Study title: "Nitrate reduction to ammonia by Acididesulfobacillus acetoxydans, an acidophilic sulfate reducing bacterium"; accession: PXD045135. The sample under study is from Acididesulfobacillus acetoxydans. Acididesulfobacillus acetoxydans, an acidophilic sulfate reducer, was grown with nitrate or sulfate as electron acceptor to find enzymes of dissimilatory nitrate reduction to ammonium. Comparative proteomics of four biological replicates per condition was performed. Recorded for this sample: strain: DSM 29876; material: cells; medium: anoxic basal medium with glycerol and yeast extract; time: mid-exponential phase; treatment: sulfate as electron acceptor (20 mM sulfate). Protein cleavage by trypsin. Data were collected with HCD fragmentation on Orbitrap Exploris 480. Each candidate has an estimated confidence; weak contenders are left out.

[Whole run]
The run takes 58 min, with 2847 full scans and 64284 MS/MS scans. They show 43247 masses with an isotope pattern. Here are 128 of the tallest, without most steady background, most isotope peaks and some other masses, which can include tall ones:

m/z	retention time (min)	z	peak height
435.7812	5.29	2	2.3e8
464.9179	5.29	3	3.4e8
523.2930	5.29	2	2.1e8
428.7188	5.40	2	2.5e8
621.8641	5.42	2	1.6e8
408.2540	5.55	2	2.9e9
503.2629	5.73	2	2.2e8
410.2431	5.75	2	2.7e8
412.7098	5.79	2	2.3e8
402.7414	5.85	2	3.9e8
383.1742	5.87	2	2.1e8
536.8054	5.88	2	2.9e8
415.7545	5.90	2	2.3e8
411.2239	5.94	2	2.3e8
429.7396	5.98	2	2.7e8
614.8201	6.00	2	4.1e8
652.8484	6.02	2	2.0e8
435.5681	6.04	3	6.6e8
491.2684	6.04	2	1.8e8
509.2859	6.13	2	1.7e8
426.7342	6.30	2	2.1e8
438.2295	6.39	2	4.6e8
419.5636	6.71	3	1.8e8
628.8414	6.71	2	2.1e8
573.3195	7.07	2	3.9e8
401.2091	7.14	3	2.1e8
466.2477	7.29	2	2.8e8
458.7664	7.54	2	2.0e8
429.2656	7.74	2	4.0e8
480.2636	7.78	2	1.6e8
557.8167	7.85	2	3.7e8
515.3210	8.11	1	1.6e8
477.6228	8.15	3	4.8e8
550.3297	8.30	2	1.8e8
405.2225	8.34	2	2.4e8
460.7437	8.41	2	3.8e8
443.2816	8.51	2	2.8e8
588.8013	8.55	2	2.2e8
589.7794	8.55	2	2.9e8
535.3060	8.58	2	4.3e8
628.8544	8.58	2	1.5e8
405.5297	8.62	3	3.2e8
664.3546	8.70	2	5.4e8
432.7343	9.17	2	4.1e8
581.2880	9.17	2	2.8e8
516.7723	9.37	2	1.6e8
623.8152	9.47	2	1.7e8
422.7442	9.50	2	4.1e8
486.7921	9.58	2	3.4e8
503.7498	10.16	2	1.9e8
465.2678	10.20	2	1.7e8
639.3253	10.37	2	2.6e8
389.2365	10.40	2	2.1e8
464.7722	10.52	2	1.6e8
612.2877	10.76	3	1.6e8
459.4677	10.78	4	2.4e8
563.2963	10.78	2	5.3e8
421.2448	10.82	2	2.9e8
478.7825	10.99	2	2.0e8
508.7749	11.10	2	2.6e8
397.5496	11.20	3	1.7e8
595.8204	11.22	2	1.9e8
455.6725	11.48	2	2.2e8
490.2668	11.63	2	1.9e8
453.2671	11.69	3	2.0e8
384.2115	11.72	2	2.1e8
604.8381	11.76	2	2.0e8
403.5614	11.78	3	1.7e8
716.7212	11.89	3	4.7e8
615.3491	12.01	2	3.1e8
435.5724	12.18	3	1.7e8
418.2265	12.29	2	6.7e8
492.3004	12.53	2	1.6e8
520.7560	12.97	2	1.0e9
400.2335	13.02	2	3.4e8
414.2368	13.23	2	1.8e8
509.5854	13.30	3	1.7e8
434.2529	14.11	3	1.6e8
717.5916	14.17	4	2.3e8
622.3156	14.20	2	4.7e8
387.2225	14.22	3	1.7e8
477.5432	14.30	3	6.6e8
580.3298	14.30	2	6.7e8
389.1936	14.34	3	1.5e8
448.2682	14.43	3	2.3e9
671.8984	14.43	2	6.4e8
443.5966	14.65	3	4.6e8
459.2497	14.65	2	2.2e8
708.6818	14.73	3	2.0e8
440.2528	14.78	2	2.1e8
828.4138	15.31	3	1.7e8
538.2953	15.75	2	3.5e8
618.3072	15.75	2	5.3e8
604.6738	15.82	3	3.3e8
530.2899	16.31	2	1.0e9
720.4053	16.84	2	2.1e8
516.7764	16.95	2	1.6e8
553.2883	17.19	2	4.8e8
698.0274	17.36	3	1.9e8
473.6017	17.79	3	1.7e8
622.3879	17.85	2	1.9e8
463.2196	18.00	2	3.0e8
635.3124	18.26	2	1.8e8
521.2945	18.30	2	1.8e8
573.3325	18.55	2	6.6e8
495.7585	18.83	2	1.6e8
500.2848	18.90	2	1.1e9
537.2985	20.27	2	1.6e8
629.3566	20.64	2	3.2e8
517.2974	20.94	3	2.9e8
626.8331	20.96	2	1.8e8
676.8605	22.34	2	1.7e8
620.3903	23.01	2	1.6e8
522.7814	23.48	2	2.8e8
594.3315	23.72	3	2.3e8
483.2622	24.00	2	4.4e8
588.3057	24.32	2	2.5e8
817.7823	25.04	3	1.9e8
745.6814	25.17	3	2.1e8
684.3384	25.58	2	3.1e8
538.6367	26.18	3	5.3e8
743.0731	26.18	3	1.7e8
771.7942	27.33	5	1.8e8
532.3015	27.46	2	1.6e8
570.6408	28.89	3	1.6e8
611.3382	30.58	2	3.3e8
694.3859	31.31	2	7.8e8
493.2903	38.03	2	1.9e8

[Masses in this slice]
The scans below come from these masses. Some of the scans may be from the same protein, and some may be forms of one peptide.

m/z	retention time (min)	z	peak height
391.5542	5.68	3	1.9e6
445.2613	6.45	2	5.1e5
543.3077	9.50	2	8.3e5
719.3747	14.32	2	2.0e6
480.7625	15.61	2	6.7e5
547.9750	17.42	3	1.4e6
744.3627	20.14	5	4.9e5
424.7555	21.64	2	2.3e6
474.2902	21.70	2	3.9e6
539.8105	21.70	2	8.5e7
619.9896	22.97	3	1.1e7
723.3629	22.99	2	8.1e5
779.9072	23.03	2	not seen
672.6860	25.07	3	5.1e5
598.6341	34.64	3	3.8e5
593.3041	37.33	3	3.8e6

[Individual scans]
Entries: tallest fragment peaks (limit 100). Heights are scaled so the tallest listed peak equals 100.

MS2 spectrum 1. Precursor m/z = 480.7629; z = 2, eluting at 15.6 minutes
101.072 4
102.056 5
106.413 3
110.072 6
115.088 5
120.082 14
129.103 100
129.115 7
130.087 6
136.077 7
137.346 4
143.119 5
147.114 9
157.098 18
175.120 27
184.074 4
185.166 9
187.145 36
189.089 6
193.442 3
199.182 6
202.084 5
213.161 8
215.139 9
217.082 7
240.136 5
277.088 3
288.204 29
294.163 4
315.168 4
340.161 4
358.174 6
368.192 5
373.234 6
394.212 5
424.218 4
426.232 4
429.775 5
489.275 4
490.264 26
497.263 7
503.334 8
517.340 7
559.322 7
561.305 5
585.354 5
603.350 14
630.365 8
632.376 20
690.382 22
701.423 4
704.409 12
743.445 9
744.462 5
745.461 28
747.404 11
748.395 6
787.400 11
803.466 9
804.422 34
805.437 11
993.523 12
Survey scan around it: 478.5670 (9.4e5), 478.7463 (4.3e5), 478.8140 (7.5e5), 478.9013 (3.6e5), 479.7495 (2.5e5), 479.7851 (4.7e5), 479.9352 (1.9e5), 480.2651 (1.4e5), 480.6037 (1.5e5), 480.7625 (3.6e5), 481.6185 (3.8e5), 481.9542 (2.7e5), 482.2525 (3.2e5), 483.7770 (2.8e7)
Annotation:
129.10	a2
129.12	imm R
157.10	b2
175.12	y1
184.07	int NS-H2O
202.08	int NS
288.20	y2
315.17	int NSI
340.16	b4-H2O
358.17	b4
490.26	y4
603.35	y5
690.38	y6
787.40	y7-NH3
804.42	y7
Putative peptide: GVNSISDLR (near certain, 99%)

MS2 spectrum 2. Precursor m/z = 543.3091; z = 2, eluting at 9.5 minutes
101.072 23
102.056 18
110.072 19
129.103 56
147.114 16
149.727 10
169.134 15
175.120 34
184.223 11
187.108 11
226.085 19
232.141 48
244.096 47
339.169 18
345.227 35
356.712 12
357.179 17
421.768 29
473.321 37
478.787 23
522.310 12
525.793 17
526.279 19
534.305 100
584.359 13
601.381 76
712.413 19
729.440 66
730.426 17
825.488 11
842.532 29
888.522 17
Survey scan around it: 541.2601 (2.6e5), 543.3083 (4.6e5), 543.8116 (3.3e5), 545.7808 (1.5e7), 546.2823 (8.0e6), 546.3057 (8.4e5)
Annotation:
101.07	imm Q
102.06	a1
175.12	y1
226.09	b2-H2O
232.14	y2
244.10	b2
339.17	b3-H2O
345.23	y3
356.71	y6-NH3++
357.18	b3
421.77	y7++
473.32	y4
478.79	y8++
534.31	precursor-H2O++
584.36	y5-NH3
601.38	y5
712.41	y6-NH3
729.44	y6
825.49	y7-NH3
842.53	y7
Putative peptide: ENLQQKLGR (near certain, 99%)

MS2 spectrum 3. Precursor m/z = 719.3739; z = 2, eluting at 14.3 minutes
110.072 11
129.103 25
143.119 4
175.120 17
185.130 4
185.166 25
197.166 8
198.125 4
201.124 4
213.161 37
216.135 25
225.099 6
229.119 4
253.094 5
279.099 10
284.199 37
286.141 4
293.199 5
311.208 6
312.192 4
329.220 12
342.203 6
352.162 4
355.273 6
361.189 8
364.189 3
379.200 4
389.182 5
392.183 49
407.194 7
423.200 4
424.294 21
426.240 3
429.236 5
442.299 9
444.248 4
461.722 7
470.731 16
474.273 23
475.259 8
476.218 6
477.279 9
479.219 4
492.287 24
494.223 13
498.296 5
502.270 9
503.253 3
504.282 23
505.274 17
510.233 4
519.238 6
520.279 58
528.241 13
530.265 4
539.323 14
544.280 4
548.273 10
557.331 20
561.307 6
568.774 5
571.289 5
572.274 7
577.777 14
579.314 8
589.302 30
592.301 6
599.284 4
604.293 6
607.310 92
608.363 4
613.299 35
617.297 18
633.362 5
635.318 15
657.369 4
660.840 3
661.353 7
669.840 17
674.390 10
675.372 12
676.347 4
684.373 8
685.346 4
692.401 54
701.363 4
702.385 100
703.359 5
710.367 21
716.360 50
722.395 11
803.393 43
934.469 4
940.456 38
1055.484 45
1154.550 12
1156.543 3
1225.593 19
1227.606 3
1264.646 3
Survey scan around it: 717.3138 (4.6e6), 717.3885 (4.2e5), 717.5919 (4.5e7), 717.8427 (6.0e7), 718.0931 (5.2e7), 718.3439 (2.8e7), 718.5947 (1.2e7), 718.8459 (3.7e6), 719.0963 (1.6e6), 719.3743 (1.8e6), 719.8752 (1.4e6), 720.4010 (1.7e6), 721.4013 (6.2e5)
Annotation:
110.07	imm H
175.12	y1
185.17	a2
213.16	b2
284.20	b3
286.14	int AVD
352.16	int VDH
423.20	int AVDH
461.72	y8-H2O++
470.73	y8++
498.30	b5
504.28	y4
519.24	y9-H2O++
528.24	y9++
568.77	y10-H2O++
577.78	y10++
604.29	y11-H2O++
613.30	y11++
660.84	y12-H2O++
669.84	y12++
710.37	precursor-H2O++
716.36	y6
722.40	b7
803.39	y7
934.47	b9
940.46	y8
1055.48	y9
1154.55	y10
1225.59	y11
Putative peptide: VLAVDHSPDSLER (near certain, 99%)

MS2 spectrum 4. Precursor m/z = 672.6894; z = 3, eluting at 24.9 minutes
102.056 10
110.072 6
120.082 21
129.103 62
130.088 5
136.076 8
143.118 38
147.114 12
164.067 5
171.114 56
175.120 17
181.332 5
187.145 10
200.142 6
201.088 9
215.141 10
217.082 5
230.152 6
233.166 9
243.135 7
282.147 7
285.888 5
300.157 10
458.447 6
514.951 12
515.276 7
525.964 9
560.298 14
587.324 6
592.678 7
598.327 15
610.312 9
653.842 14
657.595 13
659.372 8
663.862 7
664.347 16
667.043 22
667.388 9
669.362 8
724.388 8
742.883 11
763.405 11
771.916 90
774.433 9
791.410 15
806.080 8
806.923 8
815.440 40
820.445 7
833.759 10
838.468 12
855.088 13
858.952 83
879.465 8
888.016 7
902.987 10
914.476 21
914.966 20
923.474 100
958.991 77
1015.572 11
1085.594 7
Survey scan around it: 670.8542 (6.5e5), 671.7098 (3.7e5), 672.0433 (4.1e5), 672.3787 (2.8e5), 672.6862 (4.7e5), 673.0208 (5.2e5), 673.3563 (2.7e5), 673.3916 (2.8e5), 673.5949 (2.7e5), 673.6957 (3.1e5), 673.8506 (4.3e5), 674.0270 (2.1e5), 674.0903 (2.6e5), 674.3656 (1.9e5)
Annotation:
102.06	imm E
143.12	a2
171.11	b2
175.12	y1
201.09	int AE
215.14	int EI-CO
217.08	int ES
243.14	int EI
282.15	b3-H2O
300.16	b3
763.41	y12-NH3++
771.92	y12++
806.92	y13-NH3++
815.44	y13++
858.95	y14++
914.48	y15-H2O++
914.97	y15-NH3++
923.47	y15++
958.99	y16++
Putative peptide: VAESSPEMWREIALKNR (very likely, 90%)

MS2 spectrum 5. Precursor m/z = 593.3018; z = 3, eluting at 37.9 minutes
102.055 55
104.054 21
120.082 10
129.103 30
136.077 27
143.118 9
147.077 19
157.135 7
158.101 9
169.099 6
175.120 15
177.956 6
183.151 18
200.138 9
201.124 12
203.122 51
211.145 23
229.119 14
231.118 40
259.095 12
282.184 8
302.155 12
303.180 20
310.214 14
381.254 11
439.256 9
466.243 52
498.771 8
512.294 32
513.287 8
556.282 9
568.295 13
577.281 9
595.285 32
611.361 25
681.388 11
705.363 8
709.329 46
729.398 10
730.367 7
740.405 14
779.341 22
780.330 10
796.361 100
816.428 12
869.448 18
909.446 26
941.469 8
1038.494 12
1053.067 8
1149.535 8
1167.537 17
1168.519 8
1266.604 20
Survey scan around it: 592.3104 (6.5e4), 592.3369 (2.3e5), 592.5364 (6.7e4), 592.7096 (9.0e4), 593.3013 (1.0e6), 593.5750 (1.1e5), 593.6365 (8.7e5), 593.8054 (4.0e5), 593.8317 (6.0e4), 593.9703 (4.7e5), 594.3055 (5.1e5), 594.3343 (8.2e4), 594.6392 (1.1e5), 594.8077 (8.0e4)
Annotation:
102.06	imm E
104.05	imm M
136.08	imm Y
169.10	int AP
175.12	y1
183.15	int PI-CO
201.12	int LS
203.12	a2
211.15	int PI
229.12	int VE
231.12	b2
259.10	int EE
282.18	int API
302.16	b3
303.18	y3
310.21	int PIV
381.25	int VAPI
439.26	int PIVE
466.24	y4
512.29	b5
577.28	y5-H2O
595.29	y5
611.36	b6
681.39	int PIVEEL
709.33	y6
730.37	y13-NH3++
740.41	b7
779.34	y7-NH3
796.36	y7
869.45	b8
909.45	y8
1038.49	y9
1149.54	y10-H2O
1167.54	y10
1266.60	y11
Putative peptide: MVAPIVEELSNEYAGR (near certain, 99%)

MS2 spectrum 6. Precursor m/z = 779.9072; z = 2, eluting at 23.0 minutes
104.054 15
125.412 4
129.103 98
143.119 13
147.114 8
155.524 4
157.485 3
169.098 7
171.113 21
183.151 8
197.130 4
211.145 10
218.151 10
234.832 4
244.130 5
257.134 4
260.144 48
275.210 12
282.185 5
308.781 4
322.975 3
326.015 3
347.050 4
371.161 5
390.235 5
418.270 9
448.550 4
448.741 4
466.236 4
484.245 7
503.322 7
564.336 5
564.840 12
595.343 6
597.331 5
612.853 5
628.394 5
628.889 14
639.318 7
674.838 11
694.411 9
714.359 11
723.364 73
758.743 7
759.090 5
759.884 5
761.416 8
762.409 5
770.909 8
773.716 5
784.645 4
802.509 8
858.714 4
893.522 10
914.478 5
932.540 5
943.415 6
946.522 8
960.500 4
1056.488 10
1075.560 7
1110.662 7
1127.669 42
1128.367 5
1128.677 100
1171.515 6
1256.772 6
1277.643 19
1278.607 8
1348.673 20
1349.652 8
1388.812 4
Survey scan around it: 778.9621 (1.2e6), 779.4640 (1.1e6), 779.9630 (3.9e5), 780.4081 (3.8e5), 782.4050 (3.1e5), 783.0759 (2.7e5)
Annotation:
129.10	y1-H2O
147.11	y1
183.15	a2
211.15	b2
275.21	y2
282.19	b3
371.16	int PASD
390.24	y3
466.24	b5-H2O
484.25	b5
503.32	y4
639.32	y11++
674.84	y12++
714.36	y13-H2O++
723.36	y13++
770.91	precursor-H2O++
943.42	b9
946.52	y8
1056.49	b10
1075.56	y9
1277.64	y11
1348.67	y12
Putative peptide: LPASDESNEILDKK (near certain, 99%)

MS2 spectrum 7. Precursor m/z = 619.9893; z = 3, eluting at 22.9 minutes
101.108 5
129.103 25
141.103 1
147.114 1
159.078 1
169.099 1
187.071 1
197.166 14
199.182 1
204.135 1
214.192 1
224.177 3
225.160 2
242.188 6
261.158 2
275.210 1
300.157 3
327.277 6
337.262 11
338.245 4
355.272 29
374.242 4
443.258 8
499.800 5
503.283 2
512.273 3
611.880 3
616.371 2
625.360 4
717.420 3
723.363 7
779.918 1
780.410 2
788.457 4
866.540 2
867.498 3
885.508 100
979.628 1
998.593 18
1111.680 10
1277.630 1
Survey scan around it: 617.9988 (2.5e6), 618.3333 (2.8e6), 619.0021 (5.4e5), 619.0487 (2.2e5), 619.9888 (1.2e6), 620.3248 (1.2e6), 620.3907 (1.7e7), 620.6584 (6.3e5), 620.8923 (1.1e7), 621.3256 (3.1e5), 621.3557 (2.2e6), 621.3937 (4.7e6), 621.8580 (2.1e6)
Against scan 6, the neutral mass is about 299.15 Da heavier. Recurring here: scan 6's y1, y2, y11 and y13++.
Annotation:
101.11	imm K
129.10	y1-H2O
147.11	y1
159.08	a2
187.07	b2
275.21	y2
300.16	b3
723.36	y13++
1277.63	y11
Putative peptide: DAILPASDESNEILDKK (very likely, 90%)

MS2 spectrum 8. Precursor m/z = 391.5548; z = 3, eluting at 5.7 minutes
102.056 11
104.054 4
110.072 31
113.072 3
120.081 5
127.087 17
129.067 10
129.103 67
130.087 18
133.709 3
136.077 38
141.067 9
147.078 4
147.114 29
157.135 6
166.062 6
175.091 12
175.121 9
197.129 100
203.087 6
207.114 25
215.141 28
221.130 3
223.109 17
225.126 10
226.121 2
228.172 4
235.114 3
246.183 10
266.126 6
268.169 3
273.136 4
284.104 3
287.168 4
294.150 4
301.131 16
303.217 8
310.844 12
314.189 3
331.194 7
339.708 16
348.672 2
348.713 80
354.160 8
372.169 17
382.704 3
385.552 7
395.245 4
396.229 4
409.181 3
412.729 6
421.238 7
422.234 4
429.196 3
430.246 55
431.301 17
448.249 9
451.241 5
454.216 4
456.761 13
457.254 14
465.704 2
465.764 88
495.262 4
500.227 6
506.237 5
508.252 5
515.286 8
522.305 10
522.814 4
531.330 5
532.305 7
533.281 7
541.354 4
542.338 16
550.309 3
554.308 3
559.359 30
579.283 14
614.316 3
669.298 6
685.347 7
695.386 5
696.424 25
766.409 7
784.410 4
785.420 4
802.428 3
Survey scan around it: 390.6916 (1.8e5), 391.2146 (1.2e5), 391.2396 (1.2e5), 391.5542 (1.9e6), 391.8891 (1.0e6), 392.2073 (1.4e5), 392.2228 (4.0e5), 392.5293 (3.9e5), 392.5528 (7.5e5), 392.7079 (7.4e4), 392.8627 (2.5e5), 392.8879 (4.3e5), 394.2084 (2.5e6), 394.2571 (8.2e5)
Annotation:
102.06	a1
110.07	imm H
129.10	y1-H2O
130.09	y1-NH3
136.08	imm Y
147.11	y1
215.14	a2
225.13	b2-H2O
228.17	y2-H2O
246.18	y2
266.13	int HQ
273.14	int YH-CO
287.17	y7+++
301.13	int YH
310.84	y8+++
348.71	y6++
372.17	int AYH
385.55	precursor-H2O+++
430.25	y7++
431.30	y4
451.24	int HQGK
457.25	y8-NH3++
465.76	y8++
500.23	int AYHQ
522.31	y9++
542.34	y5-NH3
559.36	y5
696.42	y6
Putative peptide: ELAYHQGKVK (near certain, 99%)

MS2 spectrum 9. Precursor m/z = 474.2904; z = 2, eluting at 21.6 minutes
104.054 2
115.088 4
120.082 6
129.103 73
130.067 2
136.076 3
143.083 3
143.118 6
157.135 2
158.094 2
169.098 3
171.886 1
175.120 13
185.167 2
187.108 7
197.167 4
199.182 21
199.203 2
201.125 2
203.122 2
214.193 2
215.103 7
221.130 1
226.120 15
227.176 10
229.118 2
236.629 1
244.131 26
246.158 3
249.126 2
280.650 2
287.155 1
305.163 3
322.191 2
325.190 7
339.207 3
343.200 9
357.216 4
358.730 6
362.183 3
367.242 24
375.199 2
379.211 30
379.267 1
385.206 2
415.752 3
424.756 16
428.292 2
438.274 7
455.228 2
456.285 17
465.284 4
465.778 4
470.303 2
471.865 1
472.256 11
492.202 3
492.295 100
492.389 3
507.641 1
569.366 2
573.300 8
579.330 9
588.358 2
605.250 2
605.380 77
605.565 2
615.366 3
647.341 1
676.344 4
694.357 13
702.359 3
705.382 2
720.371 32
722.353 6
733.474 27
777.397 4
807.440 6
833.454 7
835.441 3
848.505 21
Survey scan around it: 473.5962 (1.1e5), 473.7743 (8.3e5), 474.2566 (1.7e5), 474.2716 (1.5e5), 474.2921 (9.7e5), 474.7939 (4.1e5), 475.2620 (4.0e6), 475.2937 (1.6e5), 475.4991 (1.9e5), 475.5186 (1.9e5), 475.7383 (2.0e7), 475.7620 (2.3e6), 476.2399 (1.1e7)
Annotation:
120.08	imm F
158.09	y1-NH3
175.12	y1
187.11	a2
199.18	int II-CO
215.10	b2
227.18	int II
244.13	int DK
305.16	y2-NH3
322.19	y2
325.19	b3-H2O
343.20	b3
357.22	int DKI
358.73	y6-NH3++
362.18	y3-NH3
367.24	y6++
379.21	y3
415.75	y7-H2O++
424.76	y7++
428.29	a4
438.27	b4-H2O
456.29	b4
465.28	precursor-H2O++
465.78	precursor-NH3++
470.30	int DKII
492.30	y4
569.37	b5
588.36	y5-NH3
605.38	y5
733.47	y6
848.51	y7
Putative peptide: VDKIIGFR (near certain, 99%)

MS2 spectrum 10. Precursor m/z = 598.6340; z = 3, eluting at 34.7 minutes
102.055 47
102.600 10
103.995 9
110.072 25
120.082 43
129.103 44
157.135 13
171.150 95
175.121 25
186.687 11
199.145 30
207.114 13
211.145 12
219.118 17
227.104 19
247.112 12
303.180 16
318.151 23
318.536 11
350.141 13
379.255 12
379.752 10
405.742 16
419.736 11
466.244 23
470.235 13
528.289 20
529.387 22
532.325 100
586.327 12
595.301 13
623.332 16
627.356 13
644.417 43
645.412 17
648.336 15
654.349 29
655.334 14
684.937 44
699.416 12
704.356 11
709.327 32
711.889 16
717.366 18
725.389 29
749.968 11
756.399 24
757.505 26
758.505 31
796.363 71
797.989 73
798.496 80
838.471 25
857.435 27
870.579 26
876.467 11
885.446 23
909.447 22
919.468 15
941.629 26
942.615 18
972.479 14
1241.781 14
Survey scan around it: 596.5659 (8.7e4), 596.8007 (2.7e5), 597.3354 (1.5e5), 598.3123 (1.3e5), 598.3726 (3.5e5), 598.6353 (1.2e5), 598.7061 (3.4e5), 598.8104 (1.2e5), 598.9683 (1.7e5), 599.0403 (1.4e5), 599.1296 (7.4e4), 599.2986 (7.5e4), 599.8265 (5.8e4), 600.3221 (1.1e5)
Relative to scan 5, this peptide measures about 16.00 Da heavier. Recurring here: scan 5's y1, y3, y4, y6, y7 and y8. Shifted by that mass: that scan's b2 to 247.11, b3 to 318.15, b5 to 528.29, b6 to 627.36, b7 to 756.40.
Annotation:
102.06	imm E
175.12	y1
219.12	a2
247.11	b2
303.18	y3
318.15	b3
466.24	y4
528.29	b5
627.36	b6
709.33	y6
756.40	b7
796.36	y7
885.45	b8
909.45	y8
Putative peptide: M(+15.99)VAPIVEELSNEYAGR (near certain, 99%)

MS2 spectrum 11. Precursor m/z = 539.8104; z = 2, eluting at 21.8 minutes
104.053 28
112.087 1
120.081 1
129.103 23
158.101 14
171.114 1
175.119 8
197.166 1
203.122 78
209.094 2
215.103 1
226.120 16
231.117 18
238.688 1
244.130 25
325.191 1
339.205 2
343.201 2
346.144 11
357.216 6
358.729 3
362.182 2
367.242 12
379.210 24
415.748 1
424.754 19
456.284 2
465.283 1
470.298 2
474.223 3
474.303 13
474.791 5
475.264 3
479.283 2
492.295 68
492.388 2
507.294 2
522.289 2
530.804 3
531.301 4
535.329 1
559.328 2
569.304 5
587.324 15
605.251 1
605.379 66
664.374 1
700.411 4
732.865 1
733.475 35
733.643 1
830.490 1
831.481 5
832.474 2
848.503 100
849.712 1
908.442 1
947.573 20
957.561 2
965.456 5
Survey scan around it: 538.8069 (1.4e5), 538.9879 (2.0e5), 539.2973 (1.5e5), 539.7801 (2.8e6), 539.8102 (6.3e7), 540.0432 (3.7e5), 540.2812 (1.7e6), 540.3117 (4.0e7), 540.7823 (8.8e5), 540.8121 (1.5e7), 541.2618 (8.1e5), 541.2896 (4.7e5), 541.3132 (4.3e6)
Against scan 9, this peptide measures about 131.04 Da heavier. The two peak together, so the shorter may have broken off the longer in the ion source. The peaks in common include scan 9's y1, y3, y4, y5, y6, y6++, y7 and y7++. Moved by the same mass: that scan's b2 to 346.14 (b3 here), b4 to 587.32 (b5 here), b5 to 700.41 (b6 here).
Annotation:
104.05	imm M
112.09	imm R-NH3
120.08	imm F
175.12	y1
203.12	a2
215.10	int VD
231.12	b2
244.13	int DK
343.20	int VDK
346.14	b3
357.22	int DKI
358.73	y6-NH3++
362.18	y3-NH3
367.24	y6++
379.21	y3
415.75	y7-H2O++
424.75	y7++
456.28	int VDKI
465.28	y8-H2O++
470.30	int DKII
475.26	y4-NH3
492.30	y4
530.80	precursor-H2O++
531.30	precursor-NH3++
559.33	a5
587.32	b5
605.38	y5
700.41	b6
733.48	y6
830.49	y7-H2O
831.48	y7-NH3
848.50	y7
947.57	y8
Putative peptide: MVDKIIGFR (near certain, 99%)
Likely co-fragmented peptide: LGDEELFQK/2 at m/z 539.78, with b2 171.11, y4 535.33, y5 664.37, y7 908.44, y8 965.46

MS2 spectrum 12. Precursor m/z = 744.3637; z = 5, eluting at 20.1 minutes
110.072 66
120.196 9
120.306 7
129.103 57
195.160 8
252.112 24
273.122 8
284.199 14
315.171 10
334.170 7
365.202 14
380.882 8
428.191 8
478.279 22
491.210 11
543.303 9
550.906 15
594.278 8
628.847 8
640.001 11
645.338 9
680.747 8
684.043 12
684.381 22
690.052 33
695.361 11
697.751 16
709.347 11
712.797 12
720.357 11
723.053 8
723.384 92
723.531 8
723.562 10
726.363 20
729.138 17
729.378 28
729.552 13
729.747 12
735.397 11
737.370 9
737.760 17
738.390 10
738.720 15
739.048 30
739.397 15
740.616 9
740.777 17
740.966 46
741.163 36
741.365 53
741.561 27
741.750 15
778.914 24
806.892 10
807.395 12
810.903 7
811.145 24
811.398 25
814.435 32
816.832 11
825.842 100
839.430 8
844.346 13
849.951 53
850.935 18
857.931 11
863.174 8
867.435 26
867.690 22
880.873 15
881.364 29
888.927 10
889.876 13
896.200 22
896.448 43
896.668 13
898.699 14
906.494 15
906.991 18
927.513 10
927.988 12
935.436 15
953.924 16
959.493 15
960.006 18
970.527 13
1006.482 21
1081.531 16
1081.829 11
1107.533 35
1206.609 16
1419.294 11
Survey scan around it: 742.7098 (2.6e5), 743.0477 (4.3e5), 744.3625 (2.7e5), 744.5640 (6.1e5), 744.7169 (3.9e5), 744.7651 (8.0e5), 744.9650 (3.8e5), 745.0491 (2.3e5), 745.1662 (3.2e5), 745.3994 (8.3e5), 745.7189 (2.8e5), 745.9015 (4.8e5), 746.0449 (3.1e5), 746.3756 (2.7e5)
Annotation:
110.07	imm H
252.11	b2
273.12	y4-H2O
365.20	b3
428.19	y5
478.28	b4
491.21	y10++
550.91	y17+++
645.34	b11++
690.05	b19+++
712.80	y15++
729.38	b13++
740.97	precursor-NH3^5
741.16	precursor-NH3^5 13C
741.37	precursor-NH3^5 13C2
741.56	precursor-NH3^5 13C3
778.91	b14++
814.44	b15++
816.83	y17-H2O++
825.84	y17++
844.35	y9
849.95	b16++
880.87	y18-H2O++
881.36	y18-NH3++
889.88	y18++
906.49	b17++
906.99	b17++ 13C
953.92	y19++
Putative peptide: HNLLPPRENMSPAVAALKQPEAGEADHGETEHGGTG (very likely, 90%)

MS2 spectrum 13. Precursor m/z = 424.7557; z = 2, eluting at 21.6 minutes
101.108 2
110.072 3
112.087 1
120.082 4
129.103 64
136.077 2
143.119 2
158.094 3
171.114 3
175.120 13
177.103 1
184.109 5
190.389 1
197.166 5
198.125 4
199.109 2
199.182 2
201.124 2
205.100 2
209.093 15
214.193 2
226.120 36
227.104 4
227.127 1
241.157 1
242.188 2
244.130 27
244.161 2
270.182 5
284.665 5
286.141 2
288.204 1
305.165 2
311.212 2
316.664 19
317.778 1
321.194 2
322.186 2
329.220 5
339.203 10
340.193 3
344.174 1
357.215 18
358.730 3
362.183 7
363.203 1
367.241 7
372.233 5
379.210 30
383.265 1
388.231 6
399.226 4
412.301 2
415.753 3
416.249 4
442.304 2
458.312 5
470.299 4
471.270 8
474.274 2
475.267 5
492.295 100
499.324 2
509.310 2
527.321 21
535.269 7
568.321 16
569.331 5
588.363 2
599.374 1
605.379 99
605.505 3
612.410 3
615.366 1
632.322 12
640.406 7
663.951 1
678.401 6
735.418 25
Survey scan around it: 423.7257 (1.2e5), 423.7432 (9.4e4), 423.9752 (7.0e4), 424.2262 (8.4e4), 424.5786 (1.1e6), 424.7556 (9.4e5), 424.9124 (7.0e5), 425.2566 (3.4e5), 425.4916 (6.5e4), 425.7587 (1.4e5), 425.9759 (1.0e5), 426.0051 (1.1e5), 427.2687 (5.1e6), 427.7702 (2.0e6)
Relative to scan 9, this peptide measures about 99.07 Da lighter. Recurring here: that scan's y1, y2, y3, y4, y5 and y6++. Moved by the same mass: that scan's b3 to 244.13 (b2 here), b4 to 357.22 (b3 here), b5 to 470.30 (b4 here).
Annotation:
101.11	imm K
112.09	imm R-NH3
120.08	imm F
143.12	int IG-CO
158.09	y1-NH3
171.11	int IG
175.12	y1
177.10	int GF-CO
205.10	int GF
214.19	int KI-CO
226.12	b2-H2O
227.10	b2-NH3
242.19	int KI
244.13	b2
305.17	y2-NH3
322.19	y2
329.22	a3
339.20	b3-H2O
357.22	b3
358.73	y6-NH3++
362.18	y3-NH3
367.24	y6++
379.21	y3
415.75	precursor-H2O++
442.30	a4
470.30	b4
475.27	y4-NH3
492.30	y4
499.32	a5
509.31	b5-H2O
527.32	b5
605.38	y5
Putative peptide: DKIIGFR (near certain, 99%)

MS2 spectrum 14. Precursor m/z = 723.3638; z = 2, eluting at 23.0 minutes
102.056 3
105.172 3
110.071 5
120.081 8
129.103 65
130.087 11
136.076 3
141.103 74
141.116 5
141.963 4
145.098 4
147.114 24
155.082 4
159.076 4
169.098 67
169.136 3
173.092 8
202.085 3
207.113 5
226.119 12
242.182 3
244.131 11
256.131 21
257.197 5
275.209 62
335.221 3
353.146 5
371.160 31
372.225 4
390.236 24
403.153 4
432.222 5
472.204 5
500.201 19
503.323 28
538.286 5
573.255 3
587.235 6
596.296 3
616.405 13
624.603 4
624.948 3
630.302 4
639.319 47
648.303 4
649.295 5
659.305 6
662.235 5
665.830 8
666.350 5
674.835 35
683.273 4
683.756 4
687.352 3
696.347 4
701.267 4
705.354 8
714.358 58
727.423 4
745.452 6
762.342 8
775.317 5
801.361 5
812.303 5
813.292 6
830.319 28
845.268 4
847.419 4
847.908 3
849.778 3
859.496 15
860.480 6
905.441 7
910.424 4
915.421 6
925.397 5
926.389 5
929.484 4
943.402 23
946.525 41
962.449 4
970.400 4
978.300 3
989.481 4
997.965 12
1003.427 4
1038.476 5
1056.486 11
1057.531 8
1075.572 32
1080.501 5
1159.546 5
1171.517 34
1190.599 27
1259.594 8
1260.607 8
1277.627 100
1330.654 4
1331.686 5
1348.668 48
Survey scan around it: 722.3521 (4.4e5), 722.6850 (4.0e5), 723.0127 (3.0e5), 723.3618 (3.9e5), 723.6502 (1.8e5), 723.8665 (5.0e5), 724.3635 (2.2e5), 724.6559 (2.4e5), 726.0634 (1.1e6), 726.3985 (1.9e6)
Relative to scan 6, the neutral mass is about 113.09 Da lighter. Recurring here: scan 6's y3, y4, y8, y9, y11, y11++, y12 and y12++. Moved by the same mass: that scan's b3 to 169.10 (b2 here), b5 to 371.16 (b4 here), b9 to 830.32 (b8 here), b10 to 943.40 (b9 here).
Annotation:
102.06	imm E
129.10	y1-H2O
130.09	y1-NH3
141.10	a2
147.11	y1
159.08	int AS
169.10	b2
202.09	int SN
244.13	int DK
256.13	b3
257.20	y2-H2O
275.21	y2
353.15	b4-H2O
371.16	b4
372.23	y3-H2O
390.24	y3
472.20	a5
500.20	b5
503.32	y4
538.29	y9++
587.24	b6
616.41	y5
639.32	y11++
665.83	y12-H2O++
674.84	y12++
683.27	b7-H2O
714.36	precursor-H2O++
745.45	y6
812.30	b8-H2O
813.29	b8-NH3
830.32	b8
859.50	y7
925.40	b9-H2O
926.39	b9-NH3
943.40	b9
946.53	y8
1038.48	b10-H2O
1056.49	b10
1075.57	y9
1171.52	b11
1190.60	y10
1260.61	y11-NH3
1277.63	y11
1330.65	y12-H2O
1348.67	y12
Putative peptide: PASDESNEILDKK (near certain, 99%)

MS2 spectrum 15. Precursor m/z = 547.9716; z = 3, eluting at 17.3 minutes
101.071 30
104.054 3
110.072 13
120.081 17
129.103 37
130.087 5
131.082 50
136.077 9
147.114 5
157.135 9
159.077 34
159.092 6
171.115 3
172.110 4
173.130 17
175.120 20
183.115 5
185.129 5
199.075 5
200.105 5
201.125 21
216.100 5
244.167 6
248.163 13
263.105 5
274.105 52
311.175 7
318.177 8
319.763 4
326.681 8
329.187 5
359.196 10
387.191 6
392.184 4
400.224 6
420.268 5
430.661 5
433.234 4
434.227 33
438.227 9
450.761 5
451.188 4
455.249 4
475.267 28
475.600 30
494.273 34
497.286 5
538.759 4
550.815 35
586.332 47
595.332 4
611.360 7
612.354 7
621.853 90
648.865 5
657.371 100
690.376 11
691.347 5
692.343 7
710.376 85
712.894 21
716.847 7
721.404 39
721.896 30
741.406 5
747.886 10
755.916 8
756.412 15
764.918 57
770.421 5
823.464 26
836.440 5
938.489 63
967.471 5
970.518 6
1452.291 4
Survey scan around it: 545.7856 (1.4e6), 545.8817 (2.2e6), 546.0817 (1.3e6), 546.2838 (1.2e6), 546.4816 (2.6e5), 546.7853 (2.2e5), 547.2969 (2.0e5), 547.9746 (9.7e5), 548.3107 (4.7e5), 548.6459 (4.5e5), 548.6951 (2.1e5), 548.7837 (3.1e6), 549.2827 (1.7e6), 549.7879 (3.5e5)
Annotation:
101.07	imm Q
157.14	int AL-CO
171.12	int AV
172.11	int QA-CO
173.13	a2
175.12	y1
183.12	b2-H2O
185.13	int AL
200.11	int QA
201.13	b2
216.10	int SQ
311.18	b3-H2O
329.19	b3
400.22	b4
450.76	y8++
494.27	y9++
550.82	y10++
586.33	y11++
621.85	y12++
648.87	y13-NH3++
657.37	y13++
712.89	y14-NH3++
721.40	y14++
741.41	y6-NH3
755.92	y15-H2O++
756.41	y15-NH3++
764.92	y15++
938.49	b11-NH3
970.52	y9-NH3
Putative peptide: LSQAAALSAAAVRQER (very likely, 90%)
Likely co-fragmented peptide: SADIYLGETK/2 at m/z 548.78, with y1 147.11, b2 159.08, y2 248.16, b3 274.11, b4 387.19, y4 434.23, y6 710.38, y7 823.46

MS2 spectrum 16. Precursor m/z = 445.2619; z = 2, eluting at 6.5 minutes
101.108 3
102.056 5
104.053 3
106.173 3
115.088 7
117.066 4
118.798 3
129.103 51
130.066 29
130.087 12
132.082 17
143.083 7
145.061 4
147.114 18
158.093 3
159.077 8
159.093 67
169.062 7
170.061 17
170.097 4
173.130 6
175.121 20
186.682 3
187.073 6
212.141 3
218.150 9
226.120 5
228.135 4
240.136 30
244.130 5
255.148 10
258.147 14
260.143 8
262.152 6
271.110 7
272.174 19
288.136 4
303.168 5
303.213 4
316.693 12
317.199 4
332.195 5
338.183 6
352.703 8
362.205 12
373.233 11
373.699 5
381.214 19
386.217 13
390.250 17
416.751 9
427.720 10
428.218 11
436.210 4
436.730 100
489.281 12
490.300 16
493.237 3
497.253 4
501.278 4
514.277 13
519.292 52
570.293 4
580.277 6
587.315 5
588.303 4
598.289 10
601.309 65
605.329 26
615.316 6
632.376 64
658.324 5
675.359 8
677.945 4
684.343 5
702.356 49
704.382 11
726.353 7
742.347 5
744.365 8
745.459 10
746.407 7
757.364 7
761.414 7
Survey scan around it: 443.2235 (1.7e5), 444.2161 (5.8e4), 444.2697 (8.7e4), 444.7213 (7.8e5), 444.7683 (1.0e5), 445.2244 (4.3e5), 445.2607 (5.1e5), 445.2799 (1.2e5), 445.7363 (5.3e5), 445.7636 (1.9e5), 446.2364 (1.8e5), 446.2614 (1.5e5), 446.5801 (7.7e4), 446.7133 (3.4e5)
Annotation:
101.11	imm K
102.06	imm E
117.07	a2
145.06	b2
158.09	y1-NH3
175.12	y1
240.14	b3-H2O
258.15	b3
262.15	y2
316.69	y5++
373.23	y6++
390.25	y3
416.75	y7++
501.28	y4-H2O
519.29	y4
632.38	y5
745.46	y6
Putative peptide: GSILEKSR (near certain, 99%)

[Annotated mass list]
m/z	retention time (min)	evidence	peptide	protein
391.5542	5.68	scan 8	ELAYHQGKVK	prfB
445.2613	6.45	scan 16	GSILEKSR	Ferredoxin (A0A8S0X4P3)
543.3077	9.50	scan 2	ENLQQKLGR	Ferredoxin (A0A8S0X4P3)
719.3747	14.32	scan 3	VLAVDHSPDSLER	Prephenate dehydrogenase (A0A8S0X5Y1)
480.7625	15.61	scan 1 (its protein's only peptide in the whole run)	GVNSISDLR	NLPA lipoprotein (A0A8S0XW15) (rests on one peptide)
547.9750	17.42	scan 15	LSQAAALSAAAVRQER	Alanine racemase (A0A8S0XB27)
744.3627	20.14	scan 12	HNLLPPRENMSPAVAALKQPEAGEADHGETEHGGTG	RNA polymerase sigma factor 54 interaction domain protein (A0A8S0X436)
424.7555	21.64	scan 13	DKIIGFR	Thioredoxin (A0A8S0WP64)
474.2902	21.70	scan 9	VDKIIGFR	Thioredoxin (A0A8S0WP64)
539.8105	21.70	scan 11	MVDKIIGFR	Thioredoxin (A0A8S0WP64)
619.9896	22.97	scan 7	DAILPASDESNEILDKK	Ferredoxin (A0A8S0X4P3)
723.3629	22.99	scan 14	PASDESNEILDKK	Ferredoxin (A0A8S0X4P3)
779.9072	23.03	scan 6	LPASDESNEILDKK	Ferredoxin (A0A8S0X4P3)
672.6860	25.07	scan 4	VAESSPEMWREIALKNR	Prephenate dehydrogenase (A0A8S0X5Y1)
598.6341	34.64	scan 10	M(+15.99)VAPIVEELSNEYAGR	Thioredoxin (A0A8S0WP64)
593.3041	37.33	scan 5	MVAPIVEELSNEYAGR	Thioredoxin (A0A8S0WP64)

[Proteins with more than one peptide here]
- Scans 2, 6, 7, 14 and 16: 5 peptides of Ferredoxin (DEACI_1613, A0A8S0X4P3). These scans cover residues 17-25, 239-255 and 323-330 of its 368 residues.
- Scans 3 and 4: 2 peptides of Prephenate dehydrogenase (DEACI_2592, A0A8S0X5Y1). These scans cover residues 44-56 and 239-255 of its 302 residues.
- Scans 5, 9, 10, 11 and 13: 4 peptides of Thioredoxin (DEACI_2381, A0A8S0WP64). These scans cover residues 39-54 and 88-96 of its 109 residues.